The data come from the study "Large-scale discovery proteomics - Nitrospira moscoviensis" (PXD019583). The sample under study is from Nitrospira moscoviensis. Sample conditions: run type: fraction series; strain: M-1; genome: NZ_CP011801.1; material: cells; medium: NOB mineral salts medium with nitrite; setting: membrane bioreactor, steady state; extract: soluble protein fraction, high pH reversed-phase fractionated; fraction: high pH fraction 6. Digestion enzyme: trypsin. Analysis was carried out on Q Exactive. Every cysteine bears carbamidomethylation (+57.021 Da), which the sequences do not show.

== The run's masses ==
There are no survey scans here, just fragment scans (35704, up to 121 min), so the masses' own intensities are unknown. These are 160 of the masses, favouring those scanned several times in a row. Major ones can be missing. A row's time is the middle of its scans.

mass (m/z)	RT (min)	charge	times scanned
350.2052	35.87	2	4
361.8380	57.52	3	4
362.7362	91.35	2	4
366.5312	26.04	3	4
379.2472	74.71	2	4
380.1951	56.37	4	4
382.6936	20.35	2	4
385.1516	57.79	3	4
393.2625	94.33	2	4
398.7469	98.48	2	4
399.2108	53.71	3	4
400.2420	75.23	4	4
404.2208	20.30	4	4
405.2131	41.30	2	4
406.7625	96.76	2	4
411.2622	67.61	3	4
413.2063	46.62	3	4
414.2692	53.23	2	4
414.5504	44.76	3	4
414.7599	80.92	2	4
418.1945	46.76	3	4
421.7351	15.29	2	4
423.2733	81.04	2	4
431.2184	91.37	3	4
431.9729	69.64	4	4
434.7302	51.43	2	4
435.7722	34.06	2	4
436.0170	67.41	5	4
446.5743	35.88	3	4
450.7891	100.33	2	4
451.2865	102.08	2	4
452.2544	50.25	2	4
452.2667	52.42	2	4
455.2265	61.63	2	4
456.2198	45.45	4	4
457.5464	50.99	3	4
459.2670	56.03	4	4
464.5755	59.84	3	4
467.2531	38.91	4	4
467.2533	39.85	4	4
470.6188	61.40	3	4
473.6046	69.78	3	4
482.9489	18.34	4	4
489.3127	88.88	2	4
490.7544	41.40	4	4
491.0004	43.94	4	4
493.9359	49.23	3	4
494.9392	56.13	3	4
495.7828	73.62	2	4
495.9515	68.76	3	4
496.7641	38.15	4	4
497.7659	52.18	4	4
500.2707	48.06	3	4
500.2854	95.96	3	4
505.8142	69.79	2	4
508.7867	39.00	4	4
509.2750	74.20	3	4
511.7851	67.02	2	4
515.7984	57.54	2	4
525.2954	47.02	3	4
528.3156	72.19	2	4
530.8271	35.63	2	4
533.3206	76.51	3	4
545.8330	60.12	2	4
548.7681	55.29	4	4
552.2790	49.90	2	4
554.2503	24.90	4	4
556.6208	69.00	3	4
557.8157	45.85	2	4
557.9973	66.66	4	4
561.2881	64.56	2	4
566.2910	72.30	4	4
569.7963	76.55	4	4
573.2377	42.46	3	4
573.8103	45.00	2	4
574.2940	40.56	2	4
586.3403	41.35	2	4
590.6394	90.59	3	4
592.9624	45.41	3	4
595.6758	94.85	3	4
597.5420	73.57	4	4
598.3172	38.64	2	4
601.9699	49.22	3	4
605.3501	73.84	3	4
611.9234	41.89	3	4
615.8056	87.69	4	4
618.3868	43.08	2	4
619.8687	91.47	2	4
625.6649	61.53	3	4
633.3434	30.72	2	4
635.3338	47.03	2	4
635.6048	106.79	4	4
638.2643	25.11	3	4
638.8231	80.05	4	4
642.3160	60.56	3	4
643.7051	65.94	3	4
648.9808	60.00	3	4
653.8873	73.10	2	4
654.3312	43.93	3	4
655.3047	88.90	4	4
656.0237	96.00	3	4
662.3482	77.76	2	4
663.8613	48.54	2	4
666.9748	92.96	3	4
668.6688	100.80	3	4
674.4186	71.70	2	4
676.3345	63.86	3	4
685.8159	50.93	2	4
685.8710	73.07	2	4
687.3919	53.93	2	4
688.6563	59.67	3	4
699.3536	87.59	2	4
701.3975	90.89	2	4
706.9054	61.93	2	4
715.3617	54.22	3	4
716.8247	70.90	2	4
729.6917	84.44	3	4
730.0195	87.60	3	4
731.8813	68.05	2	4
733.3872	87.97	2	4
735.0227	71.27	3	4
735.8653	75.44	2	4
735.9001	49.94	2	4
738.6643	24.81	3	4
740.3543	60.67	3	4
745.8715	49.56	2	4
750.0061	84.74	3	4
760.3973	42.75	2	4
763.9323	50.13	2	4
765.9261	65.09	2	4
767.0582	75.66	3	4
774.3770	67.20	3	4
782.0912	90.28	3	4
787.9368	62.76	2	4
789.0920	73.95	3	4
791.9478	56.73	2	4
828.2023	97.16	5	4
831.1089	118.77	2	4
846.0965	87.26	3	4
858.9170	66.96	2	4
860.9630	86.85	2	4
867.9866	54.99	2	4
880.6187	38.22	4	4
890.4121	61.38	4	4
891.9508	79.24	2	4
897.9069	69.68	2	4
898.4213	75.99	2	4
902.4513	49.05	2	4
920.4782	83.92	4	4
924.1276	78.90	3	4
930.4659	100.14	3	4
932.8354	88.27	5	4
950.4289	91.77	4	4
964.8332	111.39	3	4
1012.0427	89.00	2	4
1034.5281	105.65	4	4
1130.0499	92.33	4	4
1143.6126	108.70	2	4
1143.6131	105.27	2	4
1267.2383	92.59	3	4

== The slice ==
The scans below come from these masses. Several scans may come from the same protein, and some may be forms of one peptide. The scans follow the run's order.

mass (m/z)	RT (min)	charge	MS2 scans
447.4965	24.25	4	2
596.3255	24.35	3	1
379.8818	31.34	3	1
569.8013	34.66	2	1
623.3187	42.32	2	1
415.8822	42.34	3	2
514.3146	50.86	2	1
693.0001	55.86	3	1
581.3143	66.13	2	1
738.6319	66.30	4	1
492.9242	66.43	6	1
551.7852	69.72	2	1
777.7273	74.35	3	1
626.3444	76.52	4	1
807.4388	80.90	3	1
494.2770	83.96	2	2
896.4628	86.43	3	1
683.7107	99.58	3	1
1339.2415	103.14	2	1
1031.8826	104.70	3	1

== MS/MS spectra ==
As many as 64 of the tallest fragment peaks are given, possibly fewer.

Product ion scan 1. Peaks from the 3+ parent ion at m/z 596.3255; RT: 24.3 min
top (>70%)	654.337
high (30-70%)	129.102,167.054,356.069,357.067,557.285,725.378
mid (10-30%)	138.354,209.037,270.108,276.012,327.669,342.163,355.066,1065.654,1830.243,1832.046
Marked peaks:
| m/z | ion |
|---|---|
| 270.11 | internal PGD |
| 327.67 | y6^2 |
| 557.29 | y5 |
| 654.34 | y6 |
| 725.38 | y7 |
Candidate peptides: {"RPKPSKPGDVAPPMPGR": "60%", "other": "40%"}

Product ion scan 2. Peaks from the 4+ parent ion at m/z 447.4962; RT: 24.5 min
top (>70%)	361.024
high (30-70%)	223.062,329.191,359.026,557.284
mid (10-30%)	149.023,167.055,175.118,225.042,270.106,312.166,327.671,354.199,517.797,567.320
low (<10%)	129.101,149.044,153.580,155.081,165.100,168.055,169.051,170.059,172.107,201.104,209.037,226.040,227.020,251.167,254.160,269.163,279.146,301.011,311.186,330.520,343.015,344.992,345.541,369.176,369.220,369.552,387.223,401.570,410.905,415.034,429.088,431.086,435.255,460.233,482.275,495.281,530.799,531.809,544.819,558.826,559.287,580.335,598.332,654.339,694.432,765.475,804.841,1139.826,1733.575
Marked peaks:
| m/z | ion |
|---|---|
| 165.10 | y3^2 |
| 175.12 | y1 |
| 254.16 | b2 |
| 270.11 | internal PGD |
| 279.15 | y5^2 |
| 312.17 | y3-NH3 |
| 327.67 | y6^2 |
| 329.19 | y3 |
| 369.18 | internal PGDV |
| 410.91 | b12^3 |
| 460.23 | y4 |
| 482.28 | b9^2 |
| 531.81 | b10^2 |
| 557.28 | y5 |
| 567.32 | b11^2 |
| 654.34 | y6 |
| 694.43 | b6 |
Candidate peptides: {"RPKPSKPGDVAPPMPGR": "99%"}

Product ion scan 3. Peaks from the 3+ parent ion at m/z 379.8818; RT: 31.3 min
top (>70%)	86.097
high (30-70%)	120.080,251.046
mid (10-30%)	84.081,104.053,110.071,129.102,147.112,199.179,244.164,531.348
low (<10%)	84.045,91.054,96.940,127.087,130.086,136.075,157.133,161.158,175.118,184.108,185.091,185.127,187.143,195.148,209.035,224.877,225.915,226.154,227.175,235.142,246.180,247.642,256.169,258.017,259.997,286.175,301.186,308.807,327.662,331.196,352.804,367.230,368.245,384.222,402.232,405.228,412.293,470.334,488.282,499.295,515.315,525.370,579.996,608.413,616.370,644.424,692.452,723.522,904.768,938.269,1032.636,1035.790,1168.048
Marked peaks:
| m/z | ion |
|---|---|
| 84.08 | K-NH3 immonium |
| 86.10 | L/I immonium |
| 104.05 | M immonium |
| 129.10 | y1-H2O |
| 130.09 | y1-NH3 |
| 136.08 | Y immonium |
| 147.11 | y1 |
| 226.15 | y2-H2O |
| 244.16 | y2 |
| 286.18 | internal TLA |
| 331.20 | y3 |
| 384.22 | y4-H2O |
| 402.23 | y4 |
| 515.32 | y5 |
Candidate peptides: {"MKYVTLASPK": "99%"}

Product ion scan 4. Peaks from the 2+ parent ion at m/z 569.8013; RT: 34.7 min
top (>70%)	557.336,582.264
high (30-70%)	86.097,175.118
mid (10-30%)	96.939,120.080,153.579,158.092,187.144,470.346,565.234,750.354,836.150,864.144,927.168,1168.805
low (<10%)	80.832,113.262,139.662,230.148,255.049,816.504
Marked peaks:
| m/z | ion |
|---|---|
| 86.10 | L/I immonium |
| 120.08 | F immonium |
| 158.09 | y1-NH3 |
| 175.12 | y1 |
| 557.34 | y5 |
| 565.23 | b4-NH3 |
| 582.26 | b4 |
| 750.35 | b6 |
Candidate peptides: {"RFYDPALTR": "90%"}

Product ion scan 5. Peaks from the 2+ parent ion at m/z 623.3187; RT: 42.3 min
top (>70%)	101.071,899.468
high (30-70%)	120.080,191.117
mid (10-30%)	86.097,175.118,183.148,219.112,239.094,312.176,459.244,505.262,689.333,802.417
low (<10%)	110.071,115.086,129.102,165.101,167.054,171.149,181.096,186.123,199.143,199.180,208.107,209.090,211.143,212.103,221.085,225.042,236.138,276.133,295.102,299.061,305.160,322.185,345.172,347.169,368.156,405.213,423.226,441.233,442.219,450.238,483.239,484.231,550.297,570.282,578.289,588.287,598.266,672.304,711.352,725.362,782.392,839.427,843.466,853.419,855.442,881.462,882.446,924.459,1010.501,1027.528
Marked peaks:
| m/z | ion |
|---|---|
| 86.10 | L/I immonium |
| 101.07 | Q immonium |
| 110.07 | H immonium |
| 120.08 | F immonium |
| 175.12 | y1 |
| 183.15 | internal PI-CO |
| 191.12 | a2 |
| 211.14 | internal PI |
| 219.11 | b2 |
| 276.13 | internal FQ |
| 305.16 | y2-NH3 |
| 322.19 | y2 |
| 345.17 | y5^2 |
| 347.17 | b3 |
| 368.16 | internal TEH |
| 441.23 | y7-H2O^2 |
| 442.22 | y3-NH3 |
| 450.24 | y7^2 |
| 459.24 | y3 |
| 505.26 | y8-H2O^2 |
| 570.28 | y4-H2O |
| 578.29 | internal PITEH |
| 588.29 | y4 |
| 672.30 | y5-NH3 |
| 689.33 | y5 |
| 725.36 | internal PITEHF |
| 802.42 | y6 |
| 881.46 | y7-H2O |
| 882.45 | y7-NH3 |
| 899.47 | y7 |
| 924.46 | b8 |
| 1010.50 | y8-NH3 |
| 1027.53 | y8 |
Candidate peptides: {"AFQPITEHFR": "99%"}

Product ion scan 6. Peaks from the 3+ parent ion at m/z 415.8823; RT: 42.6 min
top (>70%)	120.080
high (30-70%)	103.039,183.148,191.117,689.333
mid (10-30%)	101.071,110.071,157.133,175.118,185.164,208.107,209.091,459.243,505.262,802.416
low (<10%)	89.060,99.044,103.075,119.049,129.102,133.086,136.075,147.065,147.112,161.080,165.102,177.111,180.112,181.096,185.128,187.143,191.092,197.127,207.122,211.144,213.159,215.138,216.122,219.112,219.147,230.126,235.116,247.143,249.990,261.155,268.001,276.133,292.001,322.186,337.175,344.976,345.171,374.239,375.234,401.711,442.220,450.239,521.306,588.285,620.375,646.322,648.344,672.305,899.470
Same neutral mass as scan 5, at another charge and at about the same time. The peaks in common include scan 5's y2, y3, y4, y5, y5^2, y6, y7 and y7^2.
Marked peaks:
| m/z | ion |
|---|---|
| 101.07 | Q immonium |
| 110.07 | H immonium |
| 120.08 | F immonium |
| 175.12 | y1 |
| 183.15 | internal PI-CO |
| 187.14 | internal IT-CO |
| 191.12 | a2 |
| 197.13 | internal IT-H2O |
| 211.14 | internal PI |
| 215.14 | internal IT |
| 219.11 | b2 |
| 230.13 | y3^2 |
| 276.13 | internal FQ |
| 322.19 | y2 |
| 345.17 | y5^2 |
| 401.71 | y6^2 |
| 442.22 | y3-NH3 |
| 450.24 | y7^2 |
| 459.24 | y3 |
| 505.26 | y8-H2O^2 |
| 588.29 | y4 |
| 672.31 | y5-NH3 |
| 689.33 | y5 |
| 802.42 | y6 |
| 899.47 | y7 |
Candidate peptides: {"AFQPITEHFR": "99%"}

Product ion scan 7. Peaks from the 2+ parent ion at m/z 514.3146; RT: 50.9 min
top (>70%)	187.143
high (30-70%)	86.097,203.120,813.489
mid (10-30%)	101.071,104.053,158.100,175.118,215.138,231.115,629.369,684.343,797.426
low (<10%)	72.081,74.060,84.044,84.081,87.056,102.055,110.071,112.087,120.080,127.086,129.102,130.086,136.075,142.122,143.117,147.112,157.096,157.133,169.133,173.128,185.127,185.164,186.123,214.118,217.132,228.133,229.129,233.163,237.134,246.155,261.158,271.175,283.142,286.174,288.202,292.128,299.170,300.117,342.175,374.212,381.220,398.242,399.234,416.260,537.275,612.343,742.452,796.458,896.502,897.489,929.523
Marked peaks:
| m/z | ion |
|---|---|
| 72.08 | V immonium |
| 74.06 | a1 |
| 84.04 | Q-NH3 immonium |
| 86.10 | L/I immonium |
| 87.06 | N immonium |
| 101.07 | Q immonium |
| 112.09 | R-NH3 immonium |
| 157.13 | internal IA-CO |
| 175.12 | y1 |
| 185.13 | internal IA |
| 186.12 | internal NV-CO |
| 187.14 | a2 |
| 214.12 | internal NV |
| 215.14 | b2 |
| 228.13 | internal LN |
| 271.18 | y2-NH3 |
| 286.17 | b3 |
| 288.20 | y2 |
| 299.17 | internal ALN |
| 342.18 | internal NVQ |
| 399.23 | y3-NH3 |
| 416.26 | y3 |
| 612.34 | y5-NH3 |
| 629.37 | y5 |
| 742.45 | y6 |
| 796.46 | y7-NH3 |
| 813.49 | y7 |
Candidate peptides: {"TIALNVQLR": "99%"}
Likely also present: MVIFYQAR/2 at m/z 514.27, with b2 231.12, y2 246.16, y3 374.21, y4 537.28, y5 684.34, y6 797.43

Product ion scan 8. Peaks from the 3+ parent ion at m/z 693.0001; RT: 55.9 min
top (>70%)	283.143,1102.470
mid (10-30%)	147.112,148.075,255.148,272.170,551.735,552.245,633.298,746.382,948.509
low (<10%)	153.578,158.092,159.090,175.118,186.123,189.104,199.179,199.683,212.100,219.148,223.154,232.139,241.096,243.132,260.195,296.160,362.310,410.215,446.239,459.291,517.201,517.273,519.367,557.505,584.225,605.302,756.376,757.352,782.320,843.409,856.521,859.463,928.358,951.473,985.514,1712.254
Marked peaks:
| m/z | ion |
|---|---|
| 147.11 | y1 |
| 260.20 | y2 |
| 296.16 | b3 |
| 459.29 | y4 |
| 605.30 | a6 |
| 633.30 | b6 |
| 746.38 | b7 |
| 756.38 | y6 |
| 843.41 | y7 |
| 859.46 | b8 |
| 985.51 | b10-H2O |
Candidate peptides: {"(-17.03)-QALEAHLLSGCASCHQALK": "99%"}

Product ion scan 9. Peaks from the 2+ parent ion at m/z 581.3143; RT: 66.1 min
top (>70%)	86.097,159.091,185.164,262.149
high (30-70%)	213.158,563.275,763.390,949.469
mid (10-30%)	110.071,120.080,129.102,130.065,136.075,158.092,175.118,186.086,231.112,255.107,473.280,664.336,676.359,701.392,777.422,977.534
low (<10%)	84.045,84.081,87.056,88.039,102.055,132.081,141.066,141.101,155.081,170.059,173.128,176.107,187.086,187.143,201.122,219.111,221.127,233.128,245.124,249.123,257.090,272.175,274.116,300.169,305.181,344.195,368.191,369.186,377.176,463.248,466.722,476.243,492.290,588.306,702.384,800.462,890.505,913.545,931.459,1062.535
Marked peaks:
| m/z | ion |
|---|---|
| 86.10 | L/I immonium |
| 88.04 | D immonium |
| 158.09 | y1-NH3 |
| 159.09 | W immonium |
| 173.13 | internal SL-CO |
| 175.12 | y1 |
| 185.16 | a2 |
| 201.12 | internal SL |
| 213.16 | b2 |
| 245.12 | y2-NH3 |
| 262.15 | y2 |
| 272.18 | internal LW-CO |
| 274.12 | internal WS |
| 300.17 | internal LW |
| 377.18 | y3 |
| 466.72 | y8-NH3^2 |
| 476.24 | y4 |
| 563.28 | y5 |
| 676.36 | y6 |
| 763.39 | y7 |
| 931.46 | y8-H2O |
| 949.47 | y8 |
Candidate peptides: {"VLWSLSVDSR": "99%"}
Likely also present: NASLLGDFVAR/2 at m/z 581.81, with b2 186.09, y4 492.29, y6 664.34, y7 777.42, y8 890.51, y9 977.53

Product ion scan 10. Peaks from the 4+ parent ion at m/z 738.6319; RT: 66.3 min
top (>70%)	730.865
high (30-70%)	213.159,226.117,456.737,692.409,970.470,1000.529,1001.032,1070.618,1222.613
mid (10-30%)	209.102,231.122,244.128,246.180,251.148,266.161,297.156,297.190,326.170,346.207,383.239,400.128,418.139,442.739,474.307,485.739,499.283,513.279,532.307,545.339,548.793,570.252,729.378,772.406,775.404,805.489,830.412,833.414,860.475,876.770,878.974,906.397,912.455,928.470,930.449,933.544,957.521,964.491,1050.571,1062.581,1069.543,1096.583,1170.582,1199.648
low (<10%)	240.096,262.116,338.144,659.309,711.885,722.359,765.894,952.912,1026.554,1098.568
Marked peaks:
| m/z | ion |
|---|---|
| 226.12 | b3 |
| 246.18 | y2 |
| 326.17 | internal PVE |
| 338.14 | internal AHE |
| 383.24 | y3 |
| 456.74 | b9^2 |
| 485.74 | y8^2 |
| 513.28 | b10^2 |
| 548.79 | b11^2 |
| 765.89 | y13^2 |
| 775.40 | b8 |
| 830.41 | y14^2 |
| 833.41 | y7 |
| 912.46 | b9 |
| 928.47 | y16^2 |
| 970.47 | y8 |
| 1069.54 | y9 |
| 1096.58 | b11 |
| 1170.58 | y10 |
Candidate peptides: {"GPAVAHELHLAPVEFNVTVHGETYHVK": "99%"}

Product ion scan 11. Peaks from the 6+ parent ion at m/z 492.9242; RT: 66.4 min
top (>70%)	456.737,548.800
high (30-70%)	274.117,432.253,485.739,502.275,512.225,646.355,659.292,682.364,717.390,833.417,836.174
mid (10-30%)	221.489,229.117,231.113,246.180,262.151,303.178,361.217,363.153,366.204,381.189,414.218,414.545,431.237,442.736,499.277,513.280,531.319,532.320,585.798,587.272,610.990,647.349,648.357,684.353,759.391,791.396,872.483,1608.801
Marked peaks:
| m/z | ion |
|---|---|
| 246.18 | y2 |
| 366.20 | b11^3 |
| 456.74 | b9^2 |
| 485.74 | y8^2 |
| 513.28 | b10^2 |
| 548.80 | b11^2 |
| 585.80 | y10^2 |
| 647.35 | y5 |
| 648.36 | y5+i |
| 833.42 | y7 |
Candidate peptides: {"GPAVAHELHLAPVEFNVTVHGETYHVK as its M+1 isotope": "90%"}

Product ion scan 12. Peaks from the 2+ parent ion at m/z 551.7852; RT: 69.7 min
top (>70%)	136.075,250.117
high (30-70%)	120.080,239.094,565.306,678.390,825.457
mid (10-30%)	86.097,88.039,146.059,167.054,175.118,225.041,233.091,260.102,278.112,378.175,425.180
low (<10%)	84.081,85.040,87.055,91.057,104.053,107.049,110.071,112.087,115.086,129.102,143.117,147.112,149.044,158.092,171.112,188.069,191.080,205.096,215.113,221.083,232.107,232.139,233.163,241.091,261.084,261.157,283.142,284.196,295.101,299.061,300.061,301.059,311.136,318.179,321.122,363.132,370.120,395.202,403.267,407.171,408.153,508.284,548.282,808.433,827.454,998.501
Marked peaks:
| m/z | ion |
|---|---|
| 86.10 | L/I immonium |
| 87.06 | a1 |
| 112.09 | R-NH3 immonium |
| 120.08 | F immonium |
| 136.08 | Y immonium |
| 143.12 | internal LG-CO |
| 158.09 | y1-NH3 |
| 171.11 | internal LG |
| 175.12 | y1 |
| 215.11 | y2-NH3 |
| 232.14 | y2 |
| 233.16 | internal FL-CO |
| 250.12 | a2 |
| 260.10 | b2-H2O |
| 261.08 | b2-NH3 |
| 261.16 | internal FL |
| 278.11 | b2 |
| 283.14 | internal YF-CO |
| 284.20 | internal LGL |
| 311.14 | internal YF |
| 318.18 | internal FLG |
| 378.18 | y3-NH3 |
| 395.20 | y3 |
| 407.17 | b3-H2O |
| 408.15 | b3-NH3 |
| 425.18 | b3 |
| 508.28 | y4 |
| 548.28 | y5-NH3 |
| 565.31 | y5 |
| 678.39 | y6 |
| 808.43 | y7-NH3 |
| 825.46 | y7 |
Candidate peptides: {"NYFLGLYGR": "99%"}

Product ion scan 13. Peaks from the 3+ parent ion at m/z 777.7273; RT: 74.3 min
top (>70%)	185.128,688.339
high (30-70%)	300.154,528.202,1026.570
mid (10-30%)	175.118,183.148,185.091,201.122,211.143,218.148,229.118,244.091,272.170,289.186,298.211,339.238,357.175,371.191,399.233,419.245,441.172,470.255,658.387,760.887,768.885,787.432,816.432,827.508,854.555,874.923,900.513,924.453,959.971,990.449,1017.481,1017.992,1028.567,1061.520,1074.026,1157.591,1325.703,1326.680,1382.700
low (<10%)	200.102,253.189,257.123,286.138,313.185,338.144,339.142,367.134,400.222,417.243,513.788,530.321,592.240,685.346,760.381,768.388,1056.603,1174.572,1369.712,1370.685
Marked peaks:
| m/z | ion |
|---|---|
| 185.13 | b2 |
| 201.12 | y2-NH3 |
| 218.15 | y2 |
| 286.14 | internal DAV |
| 289.19 | y3 |
| 298.21 | b3 |
| 300.15 | internal ALD |
| 313.19 | internal ALQ |
| 367.13 | internal GGDH |
| 371.19 | internal ALDA |
| 399.23 | y4-H2O |
| 400.22 | y4-NH3 |
| 417.24 | y4 |
| 530.32 | y5 |
| 658.39 | y7 |
| 760.38 | y15^2 |
| 760.89 | y15^2+i |
| 787.43 | y8 |
| 874.92 | y18^2 |
| 900.51 | y9 |
| 924.45 | y19^2 |
| 959.97 | y20^2 |
| 1017.48 | y21^2 |
| 1074.03 | y22^2 |
| 1157.59 | y11 |
| 1174.57 | b13 |
| 1382.70 | y14 |
Candidate peptides: {"IALDAVGGDHGPAPCIEGALQAAK": "99%"}

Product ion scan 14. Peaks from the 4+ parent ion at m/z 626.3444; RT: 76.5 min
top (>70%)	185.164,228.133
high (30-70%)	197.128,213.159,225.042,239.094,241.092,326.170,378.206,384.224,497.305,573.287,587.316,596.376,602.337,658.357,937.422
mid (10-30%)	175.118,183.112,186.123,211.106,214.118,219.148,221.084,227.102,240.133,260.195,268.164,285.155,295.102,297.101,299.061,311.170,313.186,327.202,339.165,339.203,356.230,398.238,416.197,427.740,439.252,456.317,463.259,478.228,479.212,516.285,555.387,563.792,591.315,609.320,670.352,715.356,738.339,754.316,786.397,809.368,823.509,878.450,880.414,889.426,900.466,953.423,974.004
Marked peaks:
| m/z | ion |
|---|---|
| 211.11 | b2-NH3 |
| 228.13 | b2 |
| 260.20 | y2 |
| 285.16 | b3 |
| 327.20 | y6-NH3^2 |
| 339.17 | b4-NH3 |
| 456.32 | y4 |
| 555.39 | y5 |
| 900.47 | y15^2 |
| 974.00 | y16^2 |
Candidate peptides: {"VQGAVVFDSVQFHYRPDVPVIK as its M+2 isotope": "75%", "other": "25%"}

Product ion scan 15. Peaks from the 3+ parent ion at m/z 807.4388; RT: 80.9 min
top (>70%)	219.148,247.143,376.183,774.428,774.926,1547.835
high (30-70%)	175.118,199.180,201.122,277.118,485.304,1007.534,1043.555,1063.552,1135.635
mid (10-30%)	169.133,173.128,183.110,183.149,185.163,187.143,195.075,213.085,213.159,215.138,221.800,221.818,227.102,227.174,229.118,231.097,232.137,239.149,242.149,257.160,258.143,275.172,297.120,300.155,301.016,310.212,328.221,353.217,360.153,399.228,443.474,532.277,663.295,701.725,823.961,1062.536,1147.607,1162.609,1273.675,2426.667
Marked peaks:
| m/z | ion |
|---|---|
| 219.15 | a2 |
| 242.15 | internal AVA |
| 247.14 | b2 |
| 257.16 | y2-H2O |
| 258.14 | y2-NH3 |
| 275.17 | y2 |
| 300.16 | internal LDA |
| 376.18 | b3 |
| 485.30 | y4 |
| 774.43 | y15^2 |
| 774.93 | y15^2+i |
| 823.96 | y16^2 |
| 1547.84 | y15 |
Candidate peptides: {"VFEVLDAVPEVADRPGAVAPIQK": "90%"}

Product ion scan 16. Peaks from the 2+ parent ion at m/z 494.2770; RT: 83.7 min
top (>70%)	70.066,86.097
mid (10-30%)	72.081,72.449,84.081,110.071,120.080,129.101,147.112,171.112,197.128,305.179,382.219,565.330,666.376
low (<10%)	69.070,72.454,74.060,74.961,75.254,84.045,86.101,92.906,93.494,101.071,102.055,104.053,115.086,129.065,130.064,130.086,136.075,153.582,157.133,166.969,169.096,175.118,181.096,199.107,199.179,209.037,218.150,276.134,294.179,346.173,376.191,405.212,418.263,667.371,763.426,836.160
Marked peaks:
| m/z | ion |
|---|---|
| 70.07 | P immonium |
| 74.06 | T immonium |
| 84.05 | a1 |
| 84.08 | K-NH3 immonium |
| 86.10 | L/I immonium |
| 101.07 | Q immonium |
| 120.08 | F immonium |
| 129.10 | y1-H2O |
| 130.09 | y1-NH3 |
| 147.11 | y1 |
| 171.11 | internal PT-CO |
| 181.10 | internal PT-H2O |
| 197.13 | a2 |
| 199.11 | internal PT |
| 218.15 | y2 |
| 294.18 | a3 |
| 305.18 | y3 |
| 346.17 | internal PTF |
| 382.22 | y7^2 |
| 405.21 | b4-H2O |
| 418.26 | y4 |
| 565.33 | y5 |
| 666.38 | y6 |
| 763.43 | y7 |
Candidate peptides: {"(-17.03)-QLPTFLSAK": "99%"}

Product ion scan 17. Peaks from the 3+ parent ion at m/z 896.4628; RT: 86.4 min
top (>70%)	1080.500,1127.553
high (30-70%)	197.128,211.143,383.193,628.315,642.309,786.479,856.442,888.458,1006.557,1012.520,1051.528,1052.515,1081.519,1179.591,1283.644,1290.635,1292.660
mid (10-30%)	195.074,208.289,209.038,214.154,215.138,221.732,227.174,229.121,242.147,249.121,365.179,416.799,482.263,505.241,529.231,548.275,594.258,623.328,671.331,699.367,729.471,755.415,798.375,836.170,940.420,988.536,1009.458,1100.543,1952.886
Marked peaks:
| m/z | ion |
|---|---|
| 505.24 | b9^2 |
| 529.23 | y4 |
| 548.28 | b4 |
| 642.31 | y5 |
| 755.42 | y14^2 |
| 856.44 | y7 |
| 1009.46 | b9 |
| 1012.52 | y9 |
| 1080.50 | b10 |
| 1127.55 | y10 |
| 1283.64 | y12 |
| 1290.64 | b12 |
Candidate peptides: {"RIDYAEFGGAPLLGVN(+0.98)GVTIICHGR as its M+1 isotope": "90%"}

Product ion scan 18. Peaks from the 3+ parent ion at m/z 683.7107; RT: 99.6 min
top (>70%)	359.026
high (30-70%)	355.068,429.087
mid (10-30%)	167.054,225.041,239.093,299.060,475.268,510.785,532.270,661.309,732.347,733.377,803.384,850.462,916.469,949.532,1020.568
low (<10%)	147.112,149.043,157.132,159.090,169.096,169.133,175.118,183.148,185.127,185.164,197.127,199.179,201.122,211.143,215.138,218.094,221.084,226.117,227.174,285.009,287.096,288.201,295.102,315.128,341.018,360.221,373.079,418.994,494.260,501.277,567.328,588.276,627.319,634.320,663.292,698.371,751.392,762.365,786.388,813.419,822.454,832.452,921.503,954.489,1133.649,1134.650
Marked peaks:
| m/z | ion |
|---|---|
| 147.11 | y1 |
| 169.13 | a2 |
| 197.13 | b2 |
| 287.10 | internal GDN |
| 360.22 | y3 |
| 494.26 | internal PAPID |
| 532.27 | y5 |
| 661.31 | y6 |
| 732.35 | y7 |
| 733.38 | b8-H2O |
| 751.39 | b8 |
| 803.38 | y8 |
| 832.45 | b9-H2O |
| 850.46 | b9 |
| 916.47 | y9 |
| 949.53 | b10 |
| 1020.57 | b11 |
| 1133.65 | b12 |
| 1134.65 | b12+i |
Candidate peptides: {"VPAPIDGTVVAILAAEGDNVK": "99%"}

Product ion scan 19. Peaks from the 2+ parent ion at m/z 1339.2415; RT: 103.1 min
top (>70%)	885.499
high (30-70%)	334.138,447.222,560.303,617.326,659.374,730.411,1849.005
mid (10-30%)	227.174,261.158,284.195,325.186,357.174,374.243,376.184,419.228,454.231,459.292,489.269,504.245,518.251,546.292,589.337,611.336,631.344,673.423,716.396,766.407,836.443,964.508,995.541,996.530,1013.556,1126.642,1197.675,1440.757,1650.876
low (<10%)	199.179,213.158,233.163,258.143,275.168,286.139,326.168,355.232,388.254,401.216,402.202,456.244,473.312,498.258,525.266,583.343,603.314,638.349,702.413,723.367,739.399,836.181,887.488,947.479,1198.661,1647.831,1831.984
Marked peaks:
| m/z | ion |
|---|---|
| 199.18 | internal II-CO |
| 213.16 | internal IV |
| 227.17 | internal II |
| 233.16 | internal FI-CO |
| 258.14 | y2-NH3 |
| 261.16 | internal FI |
| 275.17 | y2 |
| 284.20 | internal IVA |
| 325.19 | internal PIN |
| 326.17 | internal PDL |
| 334.14 | b3 |
| 357.17 | internal INE |
| 374.24 | internal FII |
| 376.18 | internal DFI |
| 388.25 | y3 |
| 419.23 | a4 |
| 447.22 | b4 |
| 454.23 | internal PINE |
| 459.29 | y4 |
| 473.31 | internal FIIV |
| 489.27 | internal DFII |
| 525.27 | internal PINEA |
| 560.30 | b5 |
| 611.34 | internal PDLTAL |
| 638.35 | internal PINEAL |
| 659.37 | b6 |
| 673.42 | y6 |
| 702.41 | a7 |
| 730.41 | b7 |
| 885.50 | y8 |
| 995.54 | y9-H2O |
| 996.53 | y9-NH3 |
| 1013.56 | y9 |
| 1126.64 | y10 |
| 1197.68 | y11 |
| 1440.76 | y13 |
| 1650.88 | y15 |
| 1831.98 | y17-NH3 |
| 1849.01 | y17 |
Candidate peptides: {"ADFIIVAVPTPINEALQPDLTALQK": "99%"}

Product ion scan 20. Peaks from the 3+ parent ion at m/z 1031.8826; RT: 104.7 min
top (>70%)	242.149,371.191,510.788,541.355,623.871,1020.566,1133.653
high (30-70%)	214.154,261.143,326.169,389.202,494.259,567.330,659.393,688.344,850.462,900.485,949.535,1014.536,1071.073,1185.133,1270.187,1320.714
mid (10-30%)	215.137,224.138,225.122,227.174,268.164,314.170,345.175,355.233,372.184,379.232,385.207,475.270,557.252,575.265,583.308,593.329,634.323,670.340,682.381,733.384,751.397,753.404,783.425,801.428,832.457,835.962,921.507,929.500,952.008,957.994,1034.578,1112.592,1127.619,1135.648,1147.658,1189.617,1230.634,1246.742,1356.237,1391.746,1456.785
Marked peaks:
| m/z | ion |
|---|---|
| 261.14 | y2 |
| 268.16 | b3 |
| 326.17 | internal PID |
| 345.18 | internal KTD |
| 355.23 | internal LIQ |
| 371.19 | y3-H2O |
| 379.23 | internal PAPI |
| 385.21 | internal LAAE |
| 389.20 | y3 |
| 494.26 | internal PAPID |
| 583.31 | internal PIDGTV |
| 593.33 | b6 |
| 733.38 | b8-H2O |
| 751.40 | b8 |
| 832.46 | b9-H2O |
| 850.46 | b9 |
| 949.54 | b10 |
| 1020.57 | b11 |
| 1112.59 | y21-H2O^2 |
| 1133.65 | b12 |
| 1189.62 | y10 |
| 1230.63 | b25-NH3^2 |
| 1246.74 | b13 |
Candidate peptides: {"VPAPIDGTVVAILAAEGDNVKTDETLIQLE as its M+2 isotope": "80%", "PVAPIDGTVVAILAAEGDNVKTDETLIQLE as its M+2 isotope": "5%"}
These differ by one swap of neighbours.

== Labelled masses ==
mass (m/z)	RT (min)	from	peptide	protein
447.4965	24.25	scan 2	RPKPSKPGDVAPPMPGR	pycB
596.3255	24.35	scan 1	RPKPSKPGDVAPPMPGR (uncertain)	pycB, if the peptide is right
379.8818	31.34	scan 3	MKYVTLASPK	DUF1844 domain-containing protein (A0A0K2GAC3)
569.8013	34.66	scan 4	RFYDPALTR	Uncharacterized protein (A0A0K2GGQ6)
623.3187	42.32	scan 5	AFQPITEHFR	pycB
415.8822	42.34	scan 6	AFQPITEHFR	pycB
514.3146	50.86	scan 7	TIALNVQLR	Uncharacterized protein (A0A0K2G9G4)
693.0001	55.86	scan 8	(-17.03)-QALEAHLLSGCASCHQALK	Regulator of SigK (A0A0K2GD38)
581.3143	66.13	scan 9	VLWSLSVDSR	Uncharacterized protein (A0A0K2GGQ6)
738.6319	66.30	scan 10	GPAVAHELHLAPVEFNVTVHGETYHVK	pycB
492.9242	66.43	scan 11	GPAVAHELHLAPVEFNVTVHGETYHVK as its M+1 isotope	pycB
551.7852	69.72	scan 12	NYFLGLYGR	pycB
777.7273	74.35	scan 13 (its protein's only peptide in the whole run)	IALDAVGGDHGPAPCIEGALQAAK	plsX (rests on one peptide)
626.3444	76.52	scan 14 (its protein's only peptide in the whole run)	VQGAVVFDSVQFHYRPDVPVIK as its M+2 isotope (uncertain)	Multidrug resistance ABC transporter ATP-binding and permease (A0A0K2GDZ0), if the peptide is right (rests on one peptide)
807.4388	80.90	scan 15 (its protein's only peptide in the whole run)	VFEVLDAVPEVADRPGAVAPIQK	Multidrug resistance ABC transporter ATP-binding and permease (A0A0K2GDZ0) (rests on one peptide)
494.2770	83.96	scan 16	(-17.03)-QLPTFLSAK	Regulator of SigK (A0A0K2GD38)
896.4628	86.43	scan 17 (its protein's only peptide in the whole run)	RIDYAEFGGAPLLGVN(+0.98)GVTIICHGR as its M+1 isotope	plsX (rests on one peptide)
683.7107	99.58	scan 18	VPAPIDGTVVAILAAEGDNVK	pycB
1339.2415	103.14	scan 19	ADFIIVAVPTPINEALQPDLTALQK	UDP-glucose/GDP-mannose dehydrogenase family protein (A0A0K2GGL3)
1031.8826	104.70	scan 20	VPAPIDGTVVAILAAEGDNVKTDETLIQLE as its M+2 isotope (uncertain)	pycB, if the peptide is right

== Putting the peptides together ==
- Scans 2, 5, 6, 10, 11, 12 and 18: 5 peptides of Pyruvate carboxylase subunit B (pycB, A0A0K2G978). These scans cover residues 303-312, 408-416, 499-525, 576-592 and 622-642 of its 651 residues. Scans 1 and 20 may belong here too.
- Scans 4 and 9: 2 peptides of Uncharacterized protein (NITMOv2_3627, A0A0K2GGQ6). These scans cover residues 133-141 and 182-191 of its 332 residues.
- Scans 8 and 16: 2 peptides of Regulator of SigK (NITMOv2_2458, A0A0K2GD38). These scans cover residues 24-42 and 300-308 of its 333 residues.
- Scans 13 and 17: 2 peptides of Phosphate acyltransferase (plsX, A0A0K2G901). These scans cover residues 3-26 and 273-297 of its 339 residues.